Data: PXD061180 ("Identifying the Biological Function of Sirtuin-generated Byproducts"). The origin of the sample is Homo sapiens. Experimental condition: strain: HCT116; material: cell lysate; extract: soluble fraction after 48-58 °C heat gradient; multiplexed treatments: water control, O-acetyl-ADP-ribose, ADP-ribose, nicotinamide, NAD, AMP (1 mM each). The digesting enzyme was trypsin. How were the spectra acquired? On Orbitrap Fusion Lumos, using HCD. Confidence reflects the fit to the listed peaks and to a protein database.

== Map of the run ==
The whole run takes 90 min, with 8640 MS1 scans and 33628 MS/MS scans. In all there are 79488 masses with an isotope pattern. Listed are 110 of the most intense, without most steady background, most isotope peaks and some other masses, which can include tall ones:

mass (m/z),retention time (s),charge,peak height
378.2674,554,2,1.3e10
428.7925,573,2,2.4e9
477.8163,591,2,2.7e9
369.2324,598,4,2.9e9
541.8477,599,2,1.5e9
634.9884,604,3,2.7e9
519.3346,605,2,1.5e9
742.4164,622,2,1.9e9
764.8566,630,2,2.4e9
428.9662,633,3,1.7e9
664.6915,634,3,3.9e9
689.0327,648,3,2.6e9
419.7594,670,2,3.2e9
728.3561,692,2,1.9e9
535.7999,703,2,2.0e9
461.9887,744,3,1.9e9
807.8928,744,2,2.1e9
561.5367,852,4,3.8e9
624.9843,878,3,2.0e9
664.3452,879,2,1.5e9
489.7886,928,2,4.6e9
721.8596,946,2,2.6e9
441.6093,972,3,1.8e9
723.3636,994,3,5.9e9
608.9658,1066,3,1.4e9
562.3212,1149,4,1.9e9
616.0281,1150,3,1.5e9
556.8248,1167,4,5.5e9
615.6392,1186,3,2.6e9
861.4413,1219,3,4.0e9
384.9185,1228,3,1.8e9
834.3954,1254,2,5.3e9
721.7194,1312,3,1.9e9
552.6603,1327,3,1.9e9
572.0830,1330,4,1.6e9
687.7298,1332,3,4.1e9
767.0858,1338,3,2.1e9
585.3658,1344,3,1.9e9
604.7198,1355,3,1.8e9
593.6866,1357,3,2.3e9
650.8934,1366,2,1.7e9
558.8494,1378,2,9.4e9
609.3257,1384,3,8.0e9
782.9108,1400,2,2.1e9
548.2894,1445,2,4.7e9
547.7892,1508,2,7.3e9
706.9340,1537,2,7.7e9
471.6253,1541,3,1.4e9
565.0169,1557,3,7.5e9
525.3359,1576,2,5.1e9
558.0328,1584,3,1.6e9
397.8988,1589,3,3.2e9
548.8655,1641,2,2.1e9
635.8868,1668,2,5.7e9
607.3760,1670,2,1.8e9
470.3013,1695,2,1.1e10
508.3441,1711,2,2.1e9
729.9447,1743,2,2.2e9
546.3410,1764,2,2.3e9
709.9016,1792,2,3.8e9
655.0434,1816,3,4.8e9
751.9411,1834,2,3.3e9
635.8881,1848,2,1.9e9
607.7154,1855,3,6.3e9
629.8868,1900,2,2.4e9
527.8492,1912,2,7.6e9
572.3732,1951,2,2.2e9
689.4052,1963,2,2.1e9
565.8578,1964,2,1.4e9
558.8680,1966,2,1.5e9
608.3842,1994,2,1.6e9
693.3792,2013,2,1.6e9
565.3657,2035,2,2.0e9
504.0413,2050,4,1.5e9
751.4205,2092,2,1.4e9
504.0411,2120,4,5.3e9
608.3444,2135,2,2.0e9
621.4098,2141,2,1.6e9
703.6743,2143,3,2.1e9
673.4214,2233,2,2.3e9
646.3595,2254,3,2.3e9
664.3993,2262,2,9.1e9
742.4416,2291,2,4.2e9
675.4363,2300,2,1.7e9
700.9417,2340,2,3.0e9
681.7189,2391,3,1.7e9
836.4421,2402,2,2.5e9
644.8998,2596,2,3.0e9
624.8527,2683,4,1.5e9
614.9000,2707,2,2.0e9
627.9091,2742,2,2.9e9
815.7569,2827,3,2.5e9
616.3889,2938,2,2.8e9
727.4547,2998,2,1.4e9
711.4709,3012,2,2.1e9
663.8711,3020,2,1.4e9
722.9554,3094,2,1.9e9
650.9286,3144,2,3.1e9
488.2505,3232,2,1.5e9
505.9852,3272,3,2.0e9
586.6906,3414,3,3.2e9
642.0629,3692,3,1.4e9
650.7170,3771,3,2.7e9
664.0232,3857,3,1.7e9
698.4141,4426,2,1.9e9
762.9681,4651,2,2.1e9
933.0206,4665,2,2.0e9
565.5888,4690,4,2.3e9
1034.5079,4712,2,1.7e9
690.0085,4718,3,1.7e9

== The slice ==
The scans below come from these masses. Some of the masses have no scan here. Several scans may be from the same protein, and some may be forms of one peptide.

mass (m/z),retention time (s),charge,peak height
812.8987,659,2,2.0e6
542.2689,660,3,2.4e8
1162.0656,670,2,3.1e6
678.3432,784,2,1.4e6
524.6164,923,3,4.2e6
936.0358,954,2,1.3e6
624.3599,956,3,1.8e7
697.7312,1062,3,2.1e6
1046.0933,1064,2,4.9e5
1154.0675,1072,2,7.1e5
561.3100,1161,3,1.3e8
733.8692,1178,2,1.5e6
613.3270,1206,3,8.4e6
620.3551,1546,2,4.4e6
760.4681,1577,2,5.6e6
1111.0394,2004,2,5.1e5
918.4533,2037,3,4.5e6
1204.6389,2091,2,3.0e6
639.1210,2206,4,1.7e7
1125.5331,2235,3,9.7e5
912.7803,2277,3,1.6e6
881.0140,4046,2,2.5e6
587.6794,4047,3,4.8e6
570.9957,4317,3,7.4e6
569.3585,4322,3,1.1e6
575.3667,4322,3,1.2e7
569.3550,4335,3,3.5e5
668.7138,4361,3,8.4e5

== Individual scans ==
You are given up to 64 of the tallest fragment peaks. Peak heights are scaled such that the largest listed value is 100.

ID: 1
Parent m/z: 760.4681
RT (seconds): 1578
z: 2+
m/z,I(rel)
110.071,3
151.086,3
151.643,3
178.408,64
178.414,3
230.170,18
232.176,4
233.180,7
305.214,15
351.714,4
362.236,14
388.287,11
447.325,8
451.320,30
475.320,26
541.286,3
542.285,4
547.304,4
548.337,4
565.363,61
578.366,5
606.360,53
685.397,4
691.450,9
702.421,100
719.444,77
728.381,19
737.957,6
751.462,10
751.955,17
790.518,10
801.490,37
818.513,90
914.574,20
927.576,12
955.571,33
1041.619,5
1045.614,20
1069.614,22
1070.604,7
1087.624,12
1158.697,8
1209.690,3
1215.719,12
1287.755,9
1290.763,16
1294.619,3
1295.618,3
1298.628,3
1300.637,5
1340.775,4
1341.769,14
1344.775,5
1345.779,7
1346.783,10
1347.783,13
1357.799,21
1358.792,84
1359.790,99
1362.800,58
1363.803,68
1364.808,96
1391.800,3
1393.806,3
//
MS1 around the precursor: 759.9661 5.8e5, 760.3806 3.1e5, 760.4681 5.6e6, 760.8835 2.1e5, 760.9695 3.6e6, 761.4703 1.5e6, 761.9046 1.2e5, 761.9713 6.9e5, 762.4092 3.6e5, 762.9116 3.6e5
Sequence: (tmtpro)-GLMLVHNK(tmtpro)
P(correct): 0.99
From: Glucosamine-6-phosphate deaminase 1 (GNPDA1, P46926)
Peak assignments:
110.071  H immonium
305.214  intact tag
362.236  b1
447.325  a2
451.320  y1
475.320  b2
548.337  y2-NH3
565.363  y2
578.366  a3
606.360  b3
685.397  y3-NH3
691.450  a4
702.421  y3
719.444  b4
751.462  precursor-H2O(2+)
751.955  precursor-NH3(2+)
790.518  a5
801.490  y4
818.513  b5
914.574  y5
927.576  a6
955.571  b6
1041.619  a7
1045.614  y6
1069.614  b7
1158.697  y7

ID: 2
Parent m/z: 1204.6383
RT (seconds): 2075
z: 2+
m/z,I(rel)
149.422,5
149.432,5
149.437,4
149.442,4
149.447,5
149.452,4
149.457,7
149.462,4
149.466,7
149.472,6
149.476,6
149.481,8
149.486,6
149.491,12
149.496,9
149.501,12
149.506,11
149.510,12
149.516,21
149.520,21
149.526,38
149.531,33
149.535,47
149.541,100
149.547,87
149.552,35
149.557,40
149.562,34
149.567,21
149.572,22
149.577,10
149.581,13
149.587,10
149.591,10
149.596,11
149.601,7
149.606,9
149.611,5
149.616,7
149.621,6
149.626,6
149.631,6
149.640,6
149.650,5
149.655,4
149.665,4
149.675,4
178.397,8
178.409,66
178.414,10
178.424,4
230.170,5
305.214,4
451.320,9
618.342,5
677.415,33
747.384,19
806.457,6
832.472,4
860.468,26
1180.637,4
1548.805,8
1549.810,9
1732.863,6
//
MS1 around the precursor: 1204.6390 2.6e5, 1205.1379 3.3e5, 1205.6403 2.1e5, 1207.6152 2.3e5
Sequence: none found

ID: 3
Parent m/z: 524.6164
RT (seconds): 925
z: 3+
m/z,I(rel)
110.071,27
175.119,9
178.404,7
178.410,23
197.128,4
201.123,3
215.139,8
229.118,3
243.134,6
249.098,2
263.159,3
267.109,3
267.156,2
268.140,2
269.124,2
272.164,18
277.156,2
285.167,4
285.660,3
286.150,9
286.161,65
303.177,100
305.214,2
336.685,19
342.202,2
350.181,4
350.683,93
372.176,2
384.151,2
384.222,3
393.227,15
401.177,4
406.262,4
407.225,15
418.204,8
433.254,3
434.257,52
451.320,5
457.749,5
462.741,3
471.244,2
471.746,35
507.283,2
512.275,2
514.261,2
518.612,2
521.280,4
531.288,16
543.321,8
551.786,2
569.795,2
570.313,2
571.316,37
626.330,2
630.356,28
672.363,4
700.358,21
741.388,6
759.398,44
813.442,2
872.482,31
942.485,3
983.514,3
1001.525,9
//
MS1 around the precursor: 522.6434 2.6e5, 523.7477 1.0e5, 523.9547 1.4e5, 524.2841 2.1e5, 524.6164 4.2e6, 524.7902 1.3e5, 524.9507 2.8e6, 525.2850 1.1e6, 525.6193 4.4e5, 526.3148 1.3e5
Sequence: (tmtpro)-EHEIEVIDQR
P(correct): 0.99
From: YEATS domain-containing protein 2 (YEATS2, Q9ULM3)
Peak assignments:
110.071  H immonium
175.119  y1
201.123  int. EV-CO
215.139  int. EI-CO
229.118  int. EV
243.134  int. EI
249.098  int. HE-H2O
267.109  int. HE
277.156  b2-H2O(2+)
285.167  y2-H2O
286.150  y2-NH3
286.161  b2(2+)
303.177  y2
305.214  intact tag
342.202  int. IEV
350.683  b3(2+)
372.176  int. EIE
401.177  y3-NH3
406.262  a1
407.225  b4(2+)
418.204  y3
434.257  b1
462.741  b5-H2O(2+)
471.244  int. EIEV
471.746  b5(2+)
512.275  b6-H2O(2+)
514.261  y4-NH3
518.612  precursor-H2O(3+)
521.280  b6(2+)
531.288  y4
543.321  a2
569.795  y9(2+)
571.316  b2
626.330  b8-H2O(2+)
630.356  y5
672.363  a3
700.358  b3
741.388  y6-H2O
759.398  y6
813.442  b4
872.482  y7
942.485  b5
983.514  y8-H2O
1001.525  y8

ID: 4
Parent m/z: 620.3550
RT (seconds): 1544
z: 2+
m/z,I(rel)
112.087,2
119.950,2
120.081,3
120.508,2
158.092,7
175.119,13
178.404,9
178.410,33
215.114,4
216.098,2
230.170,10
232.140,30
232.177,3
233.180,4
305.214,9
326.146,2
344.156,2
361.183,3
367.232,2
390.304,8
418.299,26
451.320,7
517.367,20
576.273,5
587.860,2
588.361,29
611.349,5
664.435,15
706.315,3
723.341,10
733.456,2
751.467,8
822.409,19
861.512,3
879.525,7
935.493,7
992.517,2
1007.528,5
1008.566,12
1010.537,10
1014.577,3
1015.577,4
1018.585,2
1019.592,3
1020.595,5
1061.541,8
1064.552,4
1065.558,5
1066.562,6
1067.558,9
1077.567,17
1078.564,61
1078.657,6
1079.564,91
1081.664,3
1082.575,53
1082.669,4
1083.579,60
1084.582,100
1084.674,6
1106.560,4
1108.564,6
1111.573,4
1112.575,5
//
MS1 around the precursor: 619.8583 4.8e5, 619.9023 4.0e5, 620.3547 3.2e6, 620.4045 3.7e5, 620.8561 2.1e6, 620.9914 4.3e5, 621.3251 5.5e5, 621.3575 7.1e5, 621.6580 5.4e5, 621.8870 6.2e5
Sequence: (tmtpro)-LVFSQEGR
P(correct): 0.99
From: E3 ubiquitin-protein ligase TRIM4 (TRIM4, Q9C037)
Peak assignments:
112.087  R-NH3 immonium
120.081  F immonium
158.092  y1-NH3
175.119  y1
215.114  y2-NH3
232.140  y2
305.214  intact tag
344.156  y3-NH3
361.183  y3
390.304  a1
418.299  b1
517.367  b2
576.273  y5
611.349  precursor-H2O(2+)
664.435  b3
706.315  y6-NH3
723.341  y6
733.456  b4-H2O
751.467  b4
822.409  y7
861.512  b5-H2O
879.525  b5
1008.566  b6

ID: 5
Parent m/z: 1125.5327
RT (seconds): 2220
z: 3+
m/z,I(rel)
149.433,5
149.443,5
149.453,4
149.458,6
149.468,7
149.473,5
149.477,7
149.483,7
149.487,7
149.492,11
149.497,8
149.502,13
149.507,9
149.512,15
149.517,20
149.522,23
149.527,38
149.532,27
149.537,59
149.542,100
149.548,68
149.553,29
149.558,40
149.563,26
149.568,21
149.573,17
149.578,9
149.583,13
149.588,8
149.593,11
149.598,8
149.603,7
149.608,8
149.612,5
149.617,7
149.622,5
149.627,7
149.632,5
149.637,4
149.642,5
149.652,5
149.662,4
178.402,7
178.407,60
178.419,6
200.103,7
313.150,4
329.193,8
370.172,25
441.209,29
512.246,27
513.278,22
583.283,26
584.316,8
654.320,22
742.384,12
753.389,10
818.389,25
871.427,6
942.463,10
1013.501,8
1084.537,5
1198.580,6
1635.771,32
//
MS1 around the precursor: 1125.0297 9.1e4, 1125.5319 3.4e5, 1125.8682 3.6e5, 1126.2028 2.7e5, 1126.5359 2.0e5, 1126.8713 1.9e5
Sequence: (ac)-AAQGAAAAVAAGTSGVAGEGEPGPGENAAAEGTAPSPGR
P(correct): 0.90
From: Histone acetyltransferase KAT8 (KAT8, Q9H7Z6)
Peak assignments:
200.103  y4-NH3(2+)
313.150  b3
329.193  y3
370.172  b4
441.209  b5
512.246  b6
513.278  y5
583.283  b7
584.316  y6
654.320  b8
742.384  y8
753.389  b9
818.389  y18(2+)
871.427  y9
942.463  y10
1013.501  y11
1084.537  y12
1198.580  y13
1635.771  y18

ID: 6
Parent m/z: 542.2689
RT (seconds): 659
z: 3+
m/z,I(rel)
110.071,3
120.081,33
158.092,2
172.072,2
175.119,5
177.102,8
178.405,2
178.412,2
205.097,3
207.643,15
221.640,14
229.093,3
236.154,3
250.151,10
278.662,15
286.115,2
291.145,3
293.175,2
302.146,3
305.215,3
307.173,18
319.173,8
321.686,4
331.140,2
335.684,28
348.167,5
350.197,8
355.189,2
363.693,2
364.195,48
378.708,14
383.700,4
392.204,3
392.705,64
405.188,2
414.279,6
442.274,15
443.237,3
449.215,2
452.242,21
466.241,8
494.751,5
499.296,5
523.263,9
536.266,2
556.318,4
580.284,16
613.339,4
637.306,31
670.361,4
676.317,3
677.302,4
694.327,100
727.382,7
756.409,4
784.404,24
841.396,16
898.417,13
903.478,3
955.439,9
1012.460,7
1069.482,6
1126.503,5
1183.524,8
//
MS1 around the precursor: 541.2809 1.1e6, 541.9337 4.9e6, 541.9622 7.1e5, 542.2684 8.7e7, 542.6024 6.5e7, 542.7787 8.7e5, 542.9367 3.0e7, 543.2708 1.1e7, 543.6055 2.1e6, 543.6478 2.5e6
Sequence: (tmtpro)-HGGGGGGFGGGGFGSR
P(correct): 0.99
From: Keratin, type II cytoskeletal 2 epidermal (KRT2, P35908) (or a close relative), a common contaminant
Peak assignments:
110.071  H immonium
120.081  F immonium
158.092  y1-NH3
172.072  int. GGG
175.119  y1
177.102  int. GF-CO
205.097  int. GF
221.640  b1(2+)
229.093  int. GGGG
250.151  b2(2+)
278.662  b3(2+)
302.146  y3-NH3
305.215  intact tag
307.173  b4(2+)
319.173  y3
335.684  b5(2+)
355.189  b6-H2O(2+)
364.195  b6(2+)
383.700  b7-H2O(2+)
392.705  b7(2+)
414.279  a1
442.274  b1
449.215  y4-NH3
466.241  y4
494.751  b9(2+)
499.296  b2
523.263  y5
536.266  precursor-H2O(3+)
556.318  b3
580.284  y6
613.339  b4
637.306  y7
670.361  b5
676.317  y8-H2O
677.302  y8-NH3
694.327  y8
727.382  b6
756.409  a7
784.404  b7
841.396  y9
898.417  y10
955.439  y11
1012.460  y12
1069.482  y13
1126.503  y14
1183.524  y15

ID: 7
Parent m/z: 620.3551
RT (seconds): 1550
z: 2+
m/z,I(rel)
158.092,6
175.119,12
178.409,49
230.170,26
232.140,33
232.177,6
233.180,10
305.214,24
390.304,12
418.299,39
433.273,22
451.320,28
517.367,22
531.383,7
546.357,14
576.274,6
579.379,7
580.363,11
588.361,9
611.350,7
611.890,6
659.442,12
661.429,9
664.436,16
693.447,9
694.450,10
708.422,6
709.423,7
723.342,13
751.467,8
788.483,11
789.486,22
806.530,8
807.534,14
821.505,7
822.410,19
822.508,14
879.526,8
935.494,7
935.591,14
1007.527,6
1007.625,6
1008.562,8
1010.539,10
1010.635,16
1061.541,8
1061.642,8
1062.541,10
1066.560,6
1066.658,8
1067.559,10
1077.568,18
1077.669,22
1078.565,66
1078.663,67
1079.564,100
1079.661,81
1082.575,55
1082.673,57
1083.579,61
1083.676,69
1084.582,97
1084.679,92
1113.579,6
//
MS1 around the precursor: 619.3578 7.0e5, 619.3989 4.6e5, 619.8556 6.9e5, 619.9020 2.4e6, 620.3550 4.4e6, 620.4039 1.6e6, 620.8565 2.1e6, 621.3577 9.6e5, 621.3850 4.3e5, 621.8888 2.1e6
Same precursor as scan 4 and at about the same time. The peaks in common include that scan's b4, b5, b6, y1, y2, y5, y6 and y7.
Sequence: (tmtpro)-LVFSQEGR
P(correct): 0.90
From: E3 ubiquitin-protein ligase TRIM4 (TRIM4, Q9C037)
Peak assignments:
158.092  y1-NH3
175.119  y1
232.140  y2
305.214  intact tag
390.304  a1
418.299  b1
517.367  b2
576.274  y5
611.350  precursor-H2O(2+)
664.436  b3
723.342  y6
751.467  b4
822.410  y7
879.526  b5
1008.562  b6

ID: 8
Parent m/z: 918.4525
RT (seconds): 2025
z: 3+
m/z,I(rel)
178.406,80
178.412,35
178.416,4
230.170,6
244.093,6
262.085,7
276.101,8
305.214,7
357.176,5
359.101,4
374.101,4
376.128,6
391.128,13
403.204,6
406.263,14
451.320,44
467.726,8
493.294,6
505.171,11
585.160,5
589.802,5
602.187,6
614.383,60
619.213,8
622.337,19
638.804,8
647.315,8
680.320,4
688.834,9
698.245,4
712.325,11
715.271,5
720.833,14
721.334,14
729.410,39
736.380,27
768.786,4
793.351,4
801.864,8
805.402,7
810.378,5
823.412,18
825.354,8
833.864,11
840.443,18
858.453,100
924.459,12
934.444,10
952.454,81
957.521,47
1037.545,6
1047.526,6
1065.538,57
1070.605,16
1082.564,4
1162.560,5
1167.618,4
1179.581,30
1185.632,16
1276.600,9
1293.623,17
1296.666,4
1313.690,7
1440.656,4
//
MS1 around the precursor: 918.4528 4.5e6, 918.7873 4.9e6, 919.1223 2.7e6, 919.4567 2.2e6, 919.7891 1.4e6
Sequence: (tmtpro)-TSQ(deam)NSELNNM(ox)QDLVEDYK(tmtpro)
P(correct): 0.90
Close rivals: (tmtpro)-TSQN(deam)SELNNM(ox)QDLVEDYK(tmtpro) [0.10]
The peaks do not settle the modification site.
From: Keratin, type II cytoskeletal 2 epidermal (KRT2, P35908) (or a close relative), a common contaminant
Peak assignments, assuming the first:
244.093  int. Q(deam)N
262.085  int. NM(ox)
276.101  int. M(ox)Q
305.214  intact tag
357.176  int. ELN
376.128  int. NNM(ox)
391.128  int. M(ox)QD
406.263  b1
451.320  y1
493.294  b2
505.171  int. NM(ox)QD
614.383  y2
622.337  b3
729.410  y3
736.380  b4
805.402  b5-H2O
823.412  b5
840.443  y4-H2O
858.453  y4
924.459  a6
934.444  b6-H2O
952.454  b6
957.521  y5
1037.545  a7
1047.526  b7-H2O
1065.538  b7
1070.605  y6
1162.560  b8-NH3
1167.618  y7-H2O
1179.581  b8
1185.632  y7
1276.600  b9-NH3
1293.623  b9
1296.666  y8-NH3
1313.690  y8
1440.656  b10

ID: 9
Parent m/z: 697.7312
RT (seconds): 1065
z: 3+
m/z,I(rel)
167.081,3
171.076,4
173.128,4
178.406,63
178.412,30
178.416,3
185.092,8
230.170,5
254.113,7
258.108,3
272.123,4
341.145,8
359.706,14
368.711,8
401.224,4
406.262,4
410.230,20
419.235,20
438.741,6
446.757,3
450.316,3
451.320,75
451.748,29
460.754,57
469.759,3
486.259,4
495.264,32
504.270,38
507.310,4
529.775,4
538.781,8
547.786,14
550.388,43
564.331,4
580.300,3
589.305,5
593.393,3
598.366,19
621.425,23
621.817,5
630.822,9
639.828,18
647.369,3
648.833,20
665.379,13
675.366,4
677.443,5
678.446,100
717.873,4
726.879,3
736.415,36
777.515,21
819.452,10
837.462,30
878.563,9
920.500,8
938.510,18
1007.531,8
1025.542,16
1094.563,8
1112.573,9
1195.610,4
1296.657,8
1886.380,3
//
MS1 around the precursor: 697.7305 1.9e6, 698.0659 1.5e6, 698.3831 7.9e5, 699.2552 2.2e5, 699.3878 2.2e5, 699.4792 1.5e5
Sequence: (tmtpro)-TTGTATTSSTTVGAVK(tmtpro)
P(correct): 0.99
From: Glutamine and serine-rich protein 1 (QSER1, Q2KHR3)
Peak assignments:
406.262  b1
451.320  y1
507.310  b2
550.388  y2
564.331  b3
621.425  y3
647.369  b4-H2O
665.379  b4
678.446  y4
736.415  b5
777.515  y5
819.452  b6-H2O
837.462  b6
878.563  y6
920.500  b7-H2O
938.510  b7
1007.531  b8-H2O
1025.542  b8
1094.563  b9-H2O
1112.573  b9
1195.610  b10-H2O
1296.657  b11-H2O

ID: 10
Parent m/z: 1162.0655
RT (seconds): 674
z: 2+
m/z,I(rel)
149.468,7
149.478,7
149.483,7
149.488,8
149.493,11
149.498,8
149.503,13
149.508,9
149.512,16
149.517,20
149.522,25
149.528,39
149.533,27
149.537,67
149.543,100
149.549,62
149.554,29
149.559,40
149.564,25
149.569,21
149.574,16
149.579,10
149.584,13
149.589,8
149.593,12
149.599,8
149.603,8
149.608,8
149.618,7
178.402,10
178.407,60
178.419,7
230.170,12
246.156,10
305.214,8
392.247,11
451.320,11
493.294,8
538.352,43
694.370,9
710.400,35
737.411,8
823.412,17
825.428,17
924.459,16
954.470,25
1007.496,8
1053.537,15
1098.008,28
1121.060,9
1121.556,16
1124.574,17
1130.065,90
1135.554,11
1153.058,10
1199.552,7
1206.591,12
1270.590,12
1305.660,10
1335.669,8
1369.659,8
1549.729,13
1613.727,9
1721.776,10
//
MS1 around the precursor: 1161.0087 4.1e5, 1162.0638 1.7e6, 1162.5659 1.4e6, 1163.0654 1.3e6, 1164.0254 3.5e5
Sequence: (tmtpro)-STSNETM(ox)QAVEDGDSK(tmtpro)
P(correct): 0.99
From: Glutamine and serine-rich protein 1 (QSER1, Q2KHR3)
Peak assignments:
305.214  intact tag
392.247  b1
451.320  y1
493.294  b2
538.352  y2
694.370  b4
710.400  y4
823.412  b5
825.428  y5
924.459  b6
954.470  y6
1007.496  b7-CH4SO
1053.537  y7
1124.574  y8
1130.065  precursor-CH4SO(2+)
1135.554  b8-CH4SO
1153.058  precursor-H2O(2+)
1199.552  b8
1206.591  b9-CH4SO
1270.590  b9
1305.660  b10-CH4SO
1335.669  y10-CH4SO
1369.659  b10
1549.729  b12-CH4SO
1613.727  b12
1721.776  b14-CH4SO

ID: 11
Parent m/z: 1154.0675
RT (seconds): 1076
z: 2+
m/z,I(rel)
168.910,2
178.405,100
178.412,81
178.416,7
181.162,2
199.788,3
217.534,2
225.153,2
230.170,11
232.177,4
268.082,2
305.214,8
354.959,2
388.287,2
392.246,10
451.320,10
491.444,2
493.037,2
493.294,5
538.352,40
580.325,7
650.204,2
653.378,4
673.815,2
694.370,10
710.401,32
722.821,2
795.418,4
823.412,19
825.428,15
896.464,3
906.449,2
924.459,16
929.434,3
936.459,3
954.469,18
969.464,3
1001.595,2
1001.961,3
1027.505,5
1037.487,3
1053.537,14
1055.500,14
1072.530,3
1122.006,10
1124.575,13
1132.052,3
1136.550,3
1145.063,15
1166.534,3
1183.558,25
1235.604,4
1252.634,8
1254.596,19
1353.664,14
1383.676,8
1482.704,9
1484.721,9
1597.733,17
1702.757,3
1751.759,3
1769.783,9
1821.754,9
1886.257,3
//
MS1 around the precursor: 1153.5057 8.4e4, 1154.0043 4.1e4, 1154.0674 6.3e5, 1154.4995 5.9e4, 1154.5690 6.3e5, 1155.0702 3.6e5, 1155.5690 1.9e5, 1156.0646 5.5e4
Relative to scan 10, this peptide measures about 16.00 Da lighter. Recurring here: scan 10's b6, y1, y2, y4, y5, y6, y7 and y8. Shifted by that mass: scan 10's b8 to 1183.558, b9 to 1254.596, b10 to 1353.664, b12 to 1597.733.
Sequence: (tmtpro)-STSNETMQAVEDGDSK(tmtpro)
P(correct): 0.99
From: Glutamine and serine-rich protein 1 (QSER1, Q2KHR3)
Peak assignments:
305.214  intact tag
392.246  b1
451.320  y1
493.294  b2
538.352  y2
580.325  b3
653.378  y3
694.370  b4
710.401  y4
795.418  a5
823.412  b5
825.428  y5
896.464  a6
906.449  b6-H2O
924.459  b6
936.459  y6-H2O
954.469  y6
1027.505  a7
1037.487  b7-H2O
1053.537  y7
1055.500  b7
1124.575  y8
1145.063  precursor-H2O(2+)
1166.534  b8-NH3
1183.558  b8
1235.604  y9-NH3
1252.634  y9
1254.596  b9
1353.664  b10
1383.676  y10
1482.704  b11
1484.721  y11
1597.733  b12
1751.759  b14-H2O
1769.783  b14

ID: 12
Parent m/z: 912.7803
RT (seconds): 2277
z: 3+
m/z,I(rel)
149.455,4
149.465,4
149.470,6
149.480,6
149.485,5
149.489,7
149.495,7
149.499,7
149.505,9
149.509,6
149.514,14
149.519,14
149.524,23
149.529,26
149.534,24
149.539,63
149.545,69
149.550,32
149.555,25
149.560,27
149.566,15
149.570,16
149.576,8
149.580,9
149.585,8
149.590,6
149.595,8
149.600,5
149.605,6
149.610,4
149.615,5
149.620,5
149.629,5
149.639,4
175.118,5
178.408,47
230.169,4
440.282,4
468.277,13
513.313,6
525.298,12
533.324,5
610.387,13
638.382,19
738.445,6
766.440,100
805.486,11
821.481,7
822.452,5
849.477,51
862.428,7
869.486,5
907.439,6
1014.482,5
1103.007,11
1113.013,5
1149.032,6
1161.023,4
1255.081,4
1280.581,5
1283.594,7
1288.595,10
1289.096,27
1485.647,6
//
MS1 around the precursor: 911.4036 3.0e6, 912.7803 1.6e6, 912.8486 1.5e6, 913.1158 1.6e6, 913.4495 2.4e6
Sequence: (tmtpro)-LDLSAYERPEEDENEEAPVAR
P(correct): 0.60
Close rivals: none of these [0.40]
From: WD repeat-containing protein 81 (WDR81, Q562E7), if the peptide is right
Peak assignments:
175.118  y1
513.313  y5
533.324  b2
1014.482  y9

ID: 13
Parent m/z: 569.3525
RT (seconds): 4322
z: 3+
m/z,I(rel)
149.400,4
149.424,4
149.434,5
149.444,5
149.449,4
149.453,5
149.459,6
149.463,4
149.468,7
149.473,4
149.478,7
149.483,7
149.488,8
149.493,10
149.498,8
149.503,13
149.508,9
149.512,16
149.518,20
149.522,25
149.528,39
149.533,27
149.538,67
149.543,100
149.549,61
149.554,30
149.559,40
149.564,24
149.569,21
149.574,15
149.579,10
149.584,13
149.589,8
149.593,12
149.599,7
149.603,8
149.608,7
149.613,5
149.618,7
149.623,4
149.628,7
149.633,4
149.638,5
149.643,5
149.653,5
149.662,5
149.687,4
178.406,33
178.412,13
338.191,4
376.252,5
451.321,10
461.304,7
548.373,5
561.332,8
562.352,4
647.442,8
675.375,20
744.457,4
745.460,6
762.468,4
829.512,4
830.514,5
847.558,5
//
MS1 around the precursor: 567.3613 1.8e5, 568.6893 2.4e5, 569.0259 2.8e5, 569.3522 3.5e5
Sequence: (tmtpro)-AANNIASLLT(-h2o)K(tmtpro)
P(correct): 0.35
Close rivals: none of these [0.65]
From: tRNA (guanine(6)-N(2))-methyltransferase THUMP3 (THUMPD3, Q9BV44), if the peptide is right
Peak assignments:
376.252  b1
451.321  y1
561.332  b3
647.442  y3
675.375  b4
847.558  y5

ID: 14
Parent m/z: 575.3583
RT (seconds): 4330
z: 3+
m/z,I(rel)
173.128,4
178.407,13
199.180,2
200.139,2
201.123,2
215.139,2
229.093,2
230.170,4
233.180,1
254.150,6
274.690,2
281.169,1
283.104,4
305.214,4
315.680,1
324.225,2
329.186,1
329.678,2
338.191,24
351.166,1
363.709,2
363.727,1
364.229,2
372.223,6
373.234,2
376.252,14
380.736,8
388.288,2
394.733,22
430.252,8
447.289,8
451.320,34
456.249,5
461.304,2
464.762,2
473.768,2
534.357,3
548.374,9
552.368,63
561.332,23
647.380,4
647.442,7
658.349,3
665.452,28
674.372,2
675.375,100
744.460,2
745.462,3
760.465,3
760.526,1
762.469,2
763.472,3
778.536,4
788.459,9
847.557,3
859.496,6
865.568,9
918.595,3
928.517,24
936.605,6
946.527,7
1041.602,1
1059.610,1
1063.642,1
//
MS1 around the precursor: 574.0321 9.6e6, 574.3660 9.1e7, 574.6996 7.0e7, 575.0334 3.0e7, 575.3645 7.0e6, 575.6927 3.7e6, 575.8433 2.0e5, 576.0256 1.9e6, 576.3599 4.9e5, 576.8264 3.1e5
Sequence: (tmtpro)-AANNIASLLTK(tmtpro)
P(correct): 0.99
From: tRNA (guanine(6)-N(2))-methyltransferase THUMP3 (THUMPD3, Q9BV44)
Peak assignments:
173.128  int. SL-CO
201.123  int. SL
215.139  int. LT
229.093  int. NN
305.214  intact tag
324.225  y3-H2O(2+)
376.252  b1
447.289  b2
451.320  y1
534.357  y2-H2O
552.368  y2
561.332  b3
647.380  a4
647.442  y3-H2O
658.349  b4-NH3
665.452  y3
675.375  b4
760.465  a5
760.526  y4-H2O
778.536  y4
788.459  b5
847.557  y5-H2O
859.496  b6
865.568  y5
918.595  y6-H2O
928.517  b7-H2O
936.605  y6
946.527  b7
1041.602  b8-H2O
1059.610  b8

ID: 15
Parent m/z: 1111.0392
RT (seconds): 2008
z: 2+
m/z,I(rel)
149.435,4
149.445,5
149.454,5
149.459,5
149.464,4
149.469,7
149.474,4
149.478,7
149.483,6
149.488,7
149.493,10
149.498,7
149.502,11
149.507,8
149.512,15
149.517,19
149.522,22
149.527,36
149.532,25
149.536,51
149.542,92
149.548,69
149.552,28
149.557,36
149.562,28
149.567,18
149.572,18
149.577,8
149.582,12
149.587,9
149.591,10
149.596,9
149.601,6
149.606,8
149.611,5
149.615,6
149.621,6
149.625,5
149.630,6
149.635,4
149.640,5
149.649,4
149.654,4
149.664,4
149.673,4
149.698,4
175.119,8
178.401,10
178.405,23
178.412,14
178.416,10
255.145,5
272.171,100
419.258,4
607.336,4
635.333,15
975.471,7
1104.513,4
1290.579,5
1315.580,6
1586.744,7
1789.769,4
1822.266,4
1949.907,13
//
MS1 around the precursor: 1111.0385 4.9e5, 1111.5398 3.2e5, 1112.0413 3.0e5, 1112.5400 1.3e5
Sequence: (tmtpro)-NSEPQDEGELFQGVDPR
P(correct): 0.90
From: Neurosecretory protein VGF (VGF, O15240)
Peak assignments:
175.119  y1
255.145  y2-NH3
272.171  y2
419.258  b1
607.336  a3
635.333  b3
975.471  b6
1104.513  b7
1290.579  b9
1586.744  y14
1949.907  b15

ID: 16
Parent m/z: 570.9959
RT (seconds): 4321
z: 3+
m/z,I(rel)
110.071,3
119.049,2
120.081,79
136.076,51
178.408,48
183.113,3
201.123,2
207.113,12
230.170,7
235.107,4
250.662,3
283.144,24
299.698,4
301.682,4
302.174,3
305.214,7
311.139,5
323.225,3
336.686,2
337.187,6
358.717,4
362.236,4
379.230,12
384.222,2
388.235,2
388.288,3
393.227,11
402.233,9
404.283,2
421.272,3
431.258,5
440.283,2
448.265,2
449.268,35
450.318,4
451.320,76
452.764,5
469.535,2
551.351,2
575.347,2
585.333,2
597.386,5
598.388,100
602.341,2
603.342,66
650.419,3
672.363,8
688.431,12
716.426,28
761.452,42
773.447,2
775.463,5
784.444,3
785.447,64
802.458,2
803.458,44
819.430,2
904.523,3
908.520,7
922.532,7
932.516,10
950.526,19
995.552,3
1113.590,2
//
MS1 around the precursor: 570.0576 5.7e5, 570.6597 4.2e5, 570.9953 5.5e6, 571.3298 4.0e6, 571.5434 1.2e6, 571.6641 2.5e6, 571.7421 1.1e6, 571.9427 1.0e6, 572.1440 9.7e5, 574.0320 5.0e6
Sequence: (tmtpro)-GSPGLSFYFK(tmtpro)
P(correct): 0.99
From: Beta-mannosidase (MANBA, O00462)
Peak assignments:
120.081  F immonium
136.076  Y immonium
183.113  int. LS-H2O
201.123  int. LS
207.113  int. SF-CO
235.107  int. SF
283.144  int. FY-CO
299.698  y2(2+)
305.214  intact tag
311.139  int. FY
362.236  b1
421.272  a2
431.258  b2-H2O
449.268  b2
451.320  y1
575.347  a4
585.333  b4-H2O
598.388  y2
603.342  b4
688.431  a5
716.426  b5
761.452  y3
775.463  a6
785.447  b6-H2O
803.458  b6
908.520  y4
922.532  a7
932.516  b7-H2O
950.526  b7
995.552  y5
1113.590  b8

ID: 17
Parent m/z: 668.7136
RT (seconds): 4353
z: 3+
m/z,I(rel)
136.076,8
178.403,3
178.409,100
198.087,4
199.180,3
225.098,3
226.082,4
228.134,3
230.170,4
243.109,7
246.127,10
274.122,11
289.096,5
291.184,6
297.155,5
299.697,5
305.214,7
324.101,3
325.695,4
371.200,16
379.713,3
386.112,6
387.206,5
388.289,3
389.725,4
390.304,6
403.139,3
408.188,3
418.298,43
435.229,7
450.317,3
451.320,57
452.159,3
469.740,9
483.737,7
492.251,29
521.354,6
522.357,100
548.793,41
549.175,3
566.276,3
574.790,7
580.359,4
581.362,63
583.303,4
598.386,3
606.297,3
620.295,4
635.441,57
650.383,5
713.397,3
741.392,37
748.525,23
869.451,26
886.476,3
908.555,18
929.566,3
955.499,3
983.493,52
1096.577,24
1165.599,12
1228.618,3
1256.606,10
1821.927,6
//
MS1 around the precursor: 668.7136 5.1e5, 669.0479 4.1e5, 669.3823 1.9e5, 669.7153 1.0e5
Sequence: (tmtpro)-IYC(cam)QNLC(cam)LLAK(tmtpro)
P(correct): 0.99
From: Histone acetyltransferase KAT8 (KAT8, Q9H7Z6) (or a close relative)
Peak assignments:
136.076  Y immonium
228.134  int. NL
243.109  int. QN
246.127  int. LC(cam)-CO
274.122  int. LC(cam)
289.096  int. C(cam)Q
305.214  intact tag
324.101  int. YC(cam)
387.206  int. LC(cam)L
390.304  a1
403.139  int. C(cam)QN
418.298  b1
451.320  y1
452.159  int. YC(cam)Q
522.357  y2
581.362  b2
635.441  y3
713.397  a3
741.392  b3
748.525  y4
869.451  b4
908.555  y5
955.499  a5
983.493  b5
1096.577  b6
1228.618  a7
1256.606  b7

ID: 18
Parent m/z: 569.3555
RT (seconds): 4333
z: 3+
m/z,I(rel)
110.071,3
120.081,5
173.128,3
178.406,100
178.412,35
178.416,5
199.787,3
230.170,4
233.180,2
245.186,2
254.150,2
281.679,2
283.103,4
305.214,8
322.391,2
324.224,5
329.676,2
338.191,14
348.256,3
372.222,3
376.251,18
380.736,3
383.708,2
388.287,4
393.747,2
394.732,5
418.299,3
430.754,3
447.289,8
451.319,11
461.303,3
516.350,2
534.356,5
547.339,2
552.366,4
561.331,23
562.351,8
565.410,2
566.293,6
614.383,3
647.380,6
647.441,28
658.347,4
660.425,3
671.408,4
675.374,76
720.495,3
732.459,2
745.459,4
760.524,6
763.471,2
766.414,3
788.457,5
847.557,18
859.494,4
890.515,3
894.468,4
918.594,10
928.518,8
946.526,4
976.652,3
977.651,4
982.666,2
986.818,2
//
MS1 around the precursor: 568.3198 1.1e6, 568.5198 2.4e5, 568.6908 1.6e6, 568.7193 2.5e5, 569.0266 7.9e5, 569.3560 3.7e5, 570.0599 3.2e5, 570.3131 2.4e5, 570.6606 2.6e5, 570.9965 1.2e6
Relative to scan 14, this peptide measures about 18.01 Da lighter. The peaks in common include scan 14's b1, b2, b3, b4, b5, b6, b7 and y1. Moved by the same mass: that scan's y2 to 534.356, y3 to 647.441, y4 to 760.524, y5 to 847.557, y6 to 918.594.
Sequence: (tmtpro)-AANNIASLLT(-h2o)K(tmtpro)
P(correct): 0.75
Close rivals: none of these [0.25]
From: tRNA (guanine(6)-N(2))-methyltransferase THUMP3 (THUMPD3, Q9BV44), if the peptide is right
Peak assignments:
305.214  intact tag
324.224  y3(2+)
348.256  a1
376.251  b1
447.289  b2
451.319  y1
534.356  y2
561.331  b3
647.380  a4
647.441  y3
658.347  b4-NH3
675.374  b4
760.524  y4
788.457  b5
847.557  y5
859.494  b6
918.594  y6
928.518  b7-H2O
946.526  b7

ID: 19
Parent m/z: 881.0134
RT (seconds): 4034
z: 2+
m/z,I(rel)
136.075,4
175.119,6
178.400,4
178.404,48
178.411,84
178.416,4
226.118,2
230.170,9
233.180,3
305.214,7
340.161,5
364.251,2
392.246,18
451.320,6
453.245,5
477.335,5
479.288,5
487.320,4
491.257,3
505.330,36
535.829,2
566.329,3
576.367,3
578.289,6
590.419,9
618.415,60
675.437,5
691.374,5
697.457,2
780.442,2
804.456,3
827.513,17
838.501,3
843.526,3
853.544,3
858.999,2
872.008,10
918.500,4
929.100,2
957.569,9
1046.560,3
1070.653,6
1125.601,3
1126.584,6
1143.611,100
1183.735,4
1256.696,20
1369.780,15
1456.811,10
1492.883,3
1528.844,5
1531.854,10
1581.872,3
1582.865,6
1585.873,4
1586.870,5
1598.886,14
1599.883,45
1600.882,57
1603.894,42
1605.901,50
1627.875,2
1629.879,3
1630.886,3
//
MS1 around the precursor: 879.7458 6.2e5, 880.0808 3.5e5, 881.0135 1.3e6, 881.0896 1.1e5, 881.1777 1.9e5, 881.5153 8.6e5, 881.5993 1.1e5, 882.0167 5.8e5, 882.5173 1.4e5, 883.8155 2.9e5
Sequence: (tmtpro)-SLLPQNILSQTSR
P(correct): 0.99
From: WW domain-containing adapter protein with coiled-coil (WAC, Q9BTA9)
Peak assignments:
175.119  y1
226.118  int. PQ
305.214  intact tag
340.161  int. PQN
364.251  a1
392.246  b1
453.245  int. LPQN
477.335  a2
487.320  b2-H2O
491.257  y4
505.330  b2
566.329  int. PQNIL
578.289  y5
590.419  a3
618.415  b3
691.374  y6
697.457  b4-H2O
804.456  y7
843.526  b5
872.008  precursor-H2O(2+)
918.500  y8
957.569  b6
1046.560  y9
1070.653  b7
1125.601  y10-H2O
1126.584  y10-NH3
1143.611  y10
1183.735  b8
1256.696  y11
1369.780  y12

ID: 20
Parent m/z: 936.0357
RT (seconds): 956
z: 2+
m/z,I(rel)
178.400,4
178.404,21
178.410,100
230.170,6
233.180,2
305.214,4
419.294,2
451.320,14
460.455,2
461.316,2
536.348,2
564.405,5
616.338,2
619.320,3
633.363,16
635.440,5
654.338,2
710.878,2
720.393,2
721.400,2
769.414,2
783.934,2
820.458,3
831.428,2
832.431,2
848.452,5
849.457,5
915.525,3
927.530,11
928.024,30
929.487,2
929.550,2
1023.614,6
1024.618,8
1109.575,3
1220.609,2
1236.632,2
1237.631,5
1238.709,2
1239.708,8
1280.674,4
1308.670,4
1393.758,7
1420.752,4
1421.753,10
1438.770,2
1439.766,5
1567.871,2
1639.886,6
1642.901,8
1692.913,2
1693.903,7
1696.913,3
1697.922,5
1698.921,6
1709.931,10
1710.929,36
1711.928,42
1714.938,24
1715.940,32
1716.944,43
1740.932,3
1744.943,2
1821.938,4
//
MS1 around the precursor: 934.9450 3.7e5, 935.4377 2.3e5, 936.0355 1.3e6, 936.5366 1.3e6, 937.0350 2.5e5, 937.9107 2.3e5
Sequence: (tmtpro)-RGDSQPYQALK(tmtpro)
P(correct): 0.90
From: WW domain-containing adapter protein with coiled-coil (WAC, Q9BTA9)
Peak assignments:
305.214  intact tag
451.320  y1
461.316  b1
564.405  y2
616.338  b3-NH3
633.363  b3
635.440  y3
654.338  b9(2+)
710.878  b10(2+)
720.393  b4
820.458  a5
831.428  b5-NH3
848.452  b5
849.457  b5 isotope
927.530  precursor-NH3(2+)
1023.614  y6
1236.632  b8
1238.709  y8
1420.752  b10

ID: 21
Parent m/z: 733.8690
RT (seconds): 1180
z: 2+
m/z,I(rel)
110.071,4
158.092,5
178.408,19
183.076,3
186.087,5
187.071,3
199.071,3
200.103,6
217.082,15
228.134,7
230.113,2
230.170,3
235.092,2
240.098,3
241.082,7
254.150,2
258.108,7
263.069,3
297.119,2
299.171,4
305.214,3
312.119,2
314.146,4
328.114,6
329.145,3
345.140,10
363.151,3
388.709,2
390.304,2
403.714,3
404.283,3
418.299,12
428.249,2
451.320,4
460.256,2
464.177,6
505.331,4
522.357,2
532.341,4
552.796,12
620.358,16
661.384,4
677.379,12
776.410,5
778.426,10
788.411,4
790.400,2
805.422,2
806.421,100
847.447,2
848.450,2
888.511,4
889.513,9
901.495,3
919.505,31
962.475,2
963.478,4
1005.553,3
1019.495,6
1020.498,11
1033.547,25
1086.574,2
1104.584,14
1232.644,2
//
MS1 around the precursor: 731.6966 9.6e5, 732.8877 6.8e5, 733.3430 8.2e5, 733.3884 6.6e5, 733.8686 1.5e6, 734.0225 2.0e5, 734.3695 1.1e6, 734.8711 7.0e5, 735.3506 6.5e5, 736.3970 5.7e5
Sequence: (tmtpro)-LSDGEINAQES
P(correct): 0.99
From: Glutamine and serine-rich protein 1 (QSER1, Q2KHR3)
Peak assignments:
158.092  int. NA-CO
186.087  int. NA
187.071  int. GE
200.103  int. AQ
217.082  y2-H2O
228.134  int. IN
230.113  int. QE-CO
235.092  y2
240.098  int. QE-H2O
258.108  int. QE
299.171  int. INA
305.214  intact tag
314.146  int. NAQ
329.145  int. AQE
345.140  y3-H2O
363.151  y3
390.304  a1
418.299  b1
505.331  b2
620.358  b3
677.379  b4
778.426  a5
788.411  b5-H2O
806.421  b5
901.495  b6-H2O
919.505  b6
1005.553  a7
1033.547  b7
1086.574  b8-H2O
1104.584  b8
1232.644  b9

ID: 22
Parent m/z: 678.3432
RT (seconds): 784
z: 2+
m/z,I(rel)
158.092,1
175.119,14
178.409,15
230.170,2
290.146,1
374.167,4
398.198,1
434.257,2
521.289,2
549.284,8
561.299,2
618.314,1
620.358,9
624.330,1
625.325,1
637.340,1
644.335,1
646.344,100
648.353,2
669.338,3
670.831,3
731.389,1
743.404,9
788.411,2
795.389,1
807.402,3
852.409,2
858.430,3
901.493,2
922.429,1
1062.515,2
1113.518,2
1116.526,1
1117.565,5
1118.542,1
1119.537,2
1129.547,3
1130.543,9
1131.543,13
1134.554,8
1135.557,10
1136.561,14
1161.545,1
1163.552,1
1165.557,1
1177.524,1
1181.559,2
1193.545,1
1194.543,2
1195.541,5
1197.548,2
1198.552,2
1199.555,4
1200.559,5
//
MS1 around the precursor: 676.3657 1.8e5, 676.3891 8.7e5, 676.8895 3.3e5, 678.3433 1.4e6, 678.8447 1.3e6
Sequence: (tmtpro)-EDVM(ox)GITDR
P(correct): 0.99
From: E3 ubiquitin-protein ligase TRIM4 (TRIM4, Q9C037)
Peak assignments:
158.092  y1-NH3
175.119  y1
290.146  y2
374.167  y3-NH3
434.257  b1
521.289  a2
549.284  b2
561.299  y5
620.358  a3
644.335  y6-CH4SO
646.344  precursor-CH4SO(2+)
648.353  b3
669.338  precursor-H2O(2+)
731.389  b4-CH4SO
743.404  y7-CH4SO
788.411  b5-CH4SO
795.389  b4
807.402  y7
852.409  b5
858.430  y8-CH4SO
901.493  b6-CH4SO
922.429  y8
1117.565  b8-CH4SO
1163.552  b8-H2O
1181.559  b8

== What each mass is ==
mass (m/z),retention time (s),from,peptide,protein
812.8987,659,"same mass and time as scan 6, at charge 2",(tmtpro)-HGGGGGGFGGGGFGSR,"KRT2 (or a close relative), a contaminant"
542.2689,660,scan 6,(tmtpro)-HGGGGGGFGGGGFGSR,"KRT2 (or a close relative), a contaminant"
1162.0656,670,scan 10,(tmtpro)-STSNETM(ox)QAVEDGDSK(tmtpro),QSER1
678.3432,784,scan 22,(tmtpro)-EDVM(ox)GITDR,TRIM4
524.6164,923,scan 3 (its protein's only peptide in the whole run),(tmtpro)-EHEIEVIDQR,YEATS2 (rests on one peptide)
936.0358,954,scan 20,(tmtpro)-RGDSQPYQALK(tmtpro),WAC
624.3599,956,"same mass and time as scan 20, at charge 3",(tmtpro)-RGDSQPYQALK(tmtpro),WAC
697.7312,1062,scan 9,(tmtpro)-TTGTATTSSTTVGAVK(tmtpro),QSER1
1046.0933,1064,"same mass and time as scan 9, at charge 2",(tmtpro)-TTGTATTSSTTVGAVK(tmtpro),QSER1
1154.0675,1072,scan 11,(tmtpro)-STSNETMQAVEDGDSK(tmtpro),QSER1
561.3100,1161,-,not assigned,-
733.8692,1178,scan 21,(tmtpro)-LSDGEINAQES,QSER1
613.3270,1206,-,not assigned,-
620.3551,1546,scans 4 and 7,(tmtpro)-LVFSQEGR,TRIM4
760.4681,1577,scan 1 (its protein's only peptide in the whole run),(tmtpro)-GLMLVHNK(tmtpro),GNPDA1 (rests on one peptide)
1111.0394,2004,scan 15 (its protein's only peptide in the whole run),(tmtpro)-NSEPQDEGELFQGVDPR,VGF (rests on one peptide)
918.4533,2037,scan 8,(tmtpro)-TSQ(deam)NSELNNM(ox)QDLVEDYK(tmtpro) (site uncertain),"KRT2 (or a close relative), a contaminant"
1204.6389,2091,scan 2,not assigned,-
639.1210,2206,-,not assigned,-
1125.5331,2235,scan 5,(ac)-AAQGAAAAVAAGTSGVAGEGEPGPGENAAAEGTAPSPGR,KAT8
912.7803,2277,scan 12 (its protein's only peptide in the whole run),(tmtpro)-LDLSAYERPEEDENEEAPVAR (uncertain),"WDR81, if the peptide is right (rests on one peptide)"
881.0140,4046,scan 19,(tmtpro)-SLLPQNILSQTSR,WAC
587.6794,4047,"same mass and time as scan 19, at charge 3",(tmtpro)-SLLPQNILSQTSR,WAC
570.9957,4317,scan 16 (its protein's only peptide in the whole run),(tmtpro)-GSPGLSFYFK(tmtpro),MANBA (rests on one peptide)
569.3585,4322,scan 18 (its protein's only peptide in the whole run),(tmtpro)-AANNIASLLT(-h2o)K(tmtpro) (uncertain),"THUMPD3, if the peptide is right (rests on one peptide)"
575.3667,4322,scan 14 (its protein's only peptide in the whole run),(tmtpro)-AANNIASLLTK(tmtpro),THUMPD3 (rests on one peptide)
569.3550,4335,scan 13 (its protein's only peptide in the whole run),(tmtpro)-AANNIASLLT(-h2o)K(tmtpro) (only a guess),"THUMPD3, if the peptide is right (rests on one peptide)"
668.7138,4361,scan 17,(tmtpro)-IYC(cam)QNLC(cam)LLAK(tmtpro),KAT8 (or a close relative)

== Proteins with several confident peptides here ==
- Scans 4, 7 and 22: 2 peptides of E3 ubiquitin-protein ligase TRIM4 (TRIM4, Q9C037). These scans cover residues 320-327 and 399-407 of its 500 residues.
- Scans 5 and 17: 2 peptides of Histone acetyltransferase KAT8 (KAT8, Q9H7Z6). These scans cover residues 2-40 and 258-268 of its 458 residues. 1 of the peptides could also come from a close relative.
- Scans 6 and 8: 2 peptides of Keratin, type II cytoskeletal 2 epidermal (KRT2, P35908), a common contaminant. These scans cover residues 46-61 and 248-265 of its 639 residues.
- Scans 9, 10, 11 and 21: 3 peptides of Glutamine and serine-rich protein 1 (QSER1, Q2KHR3). These scans cover residues 585-595, 872-887 and 1277-1292 of its 1735 residues.
- Scans 19 and 20: 2 peptides of WW domain-containing adapter protein with coiled-coil (WAC, Q9BTA9). These scans cover residues 19-29 and 214-226 of its 647 residues.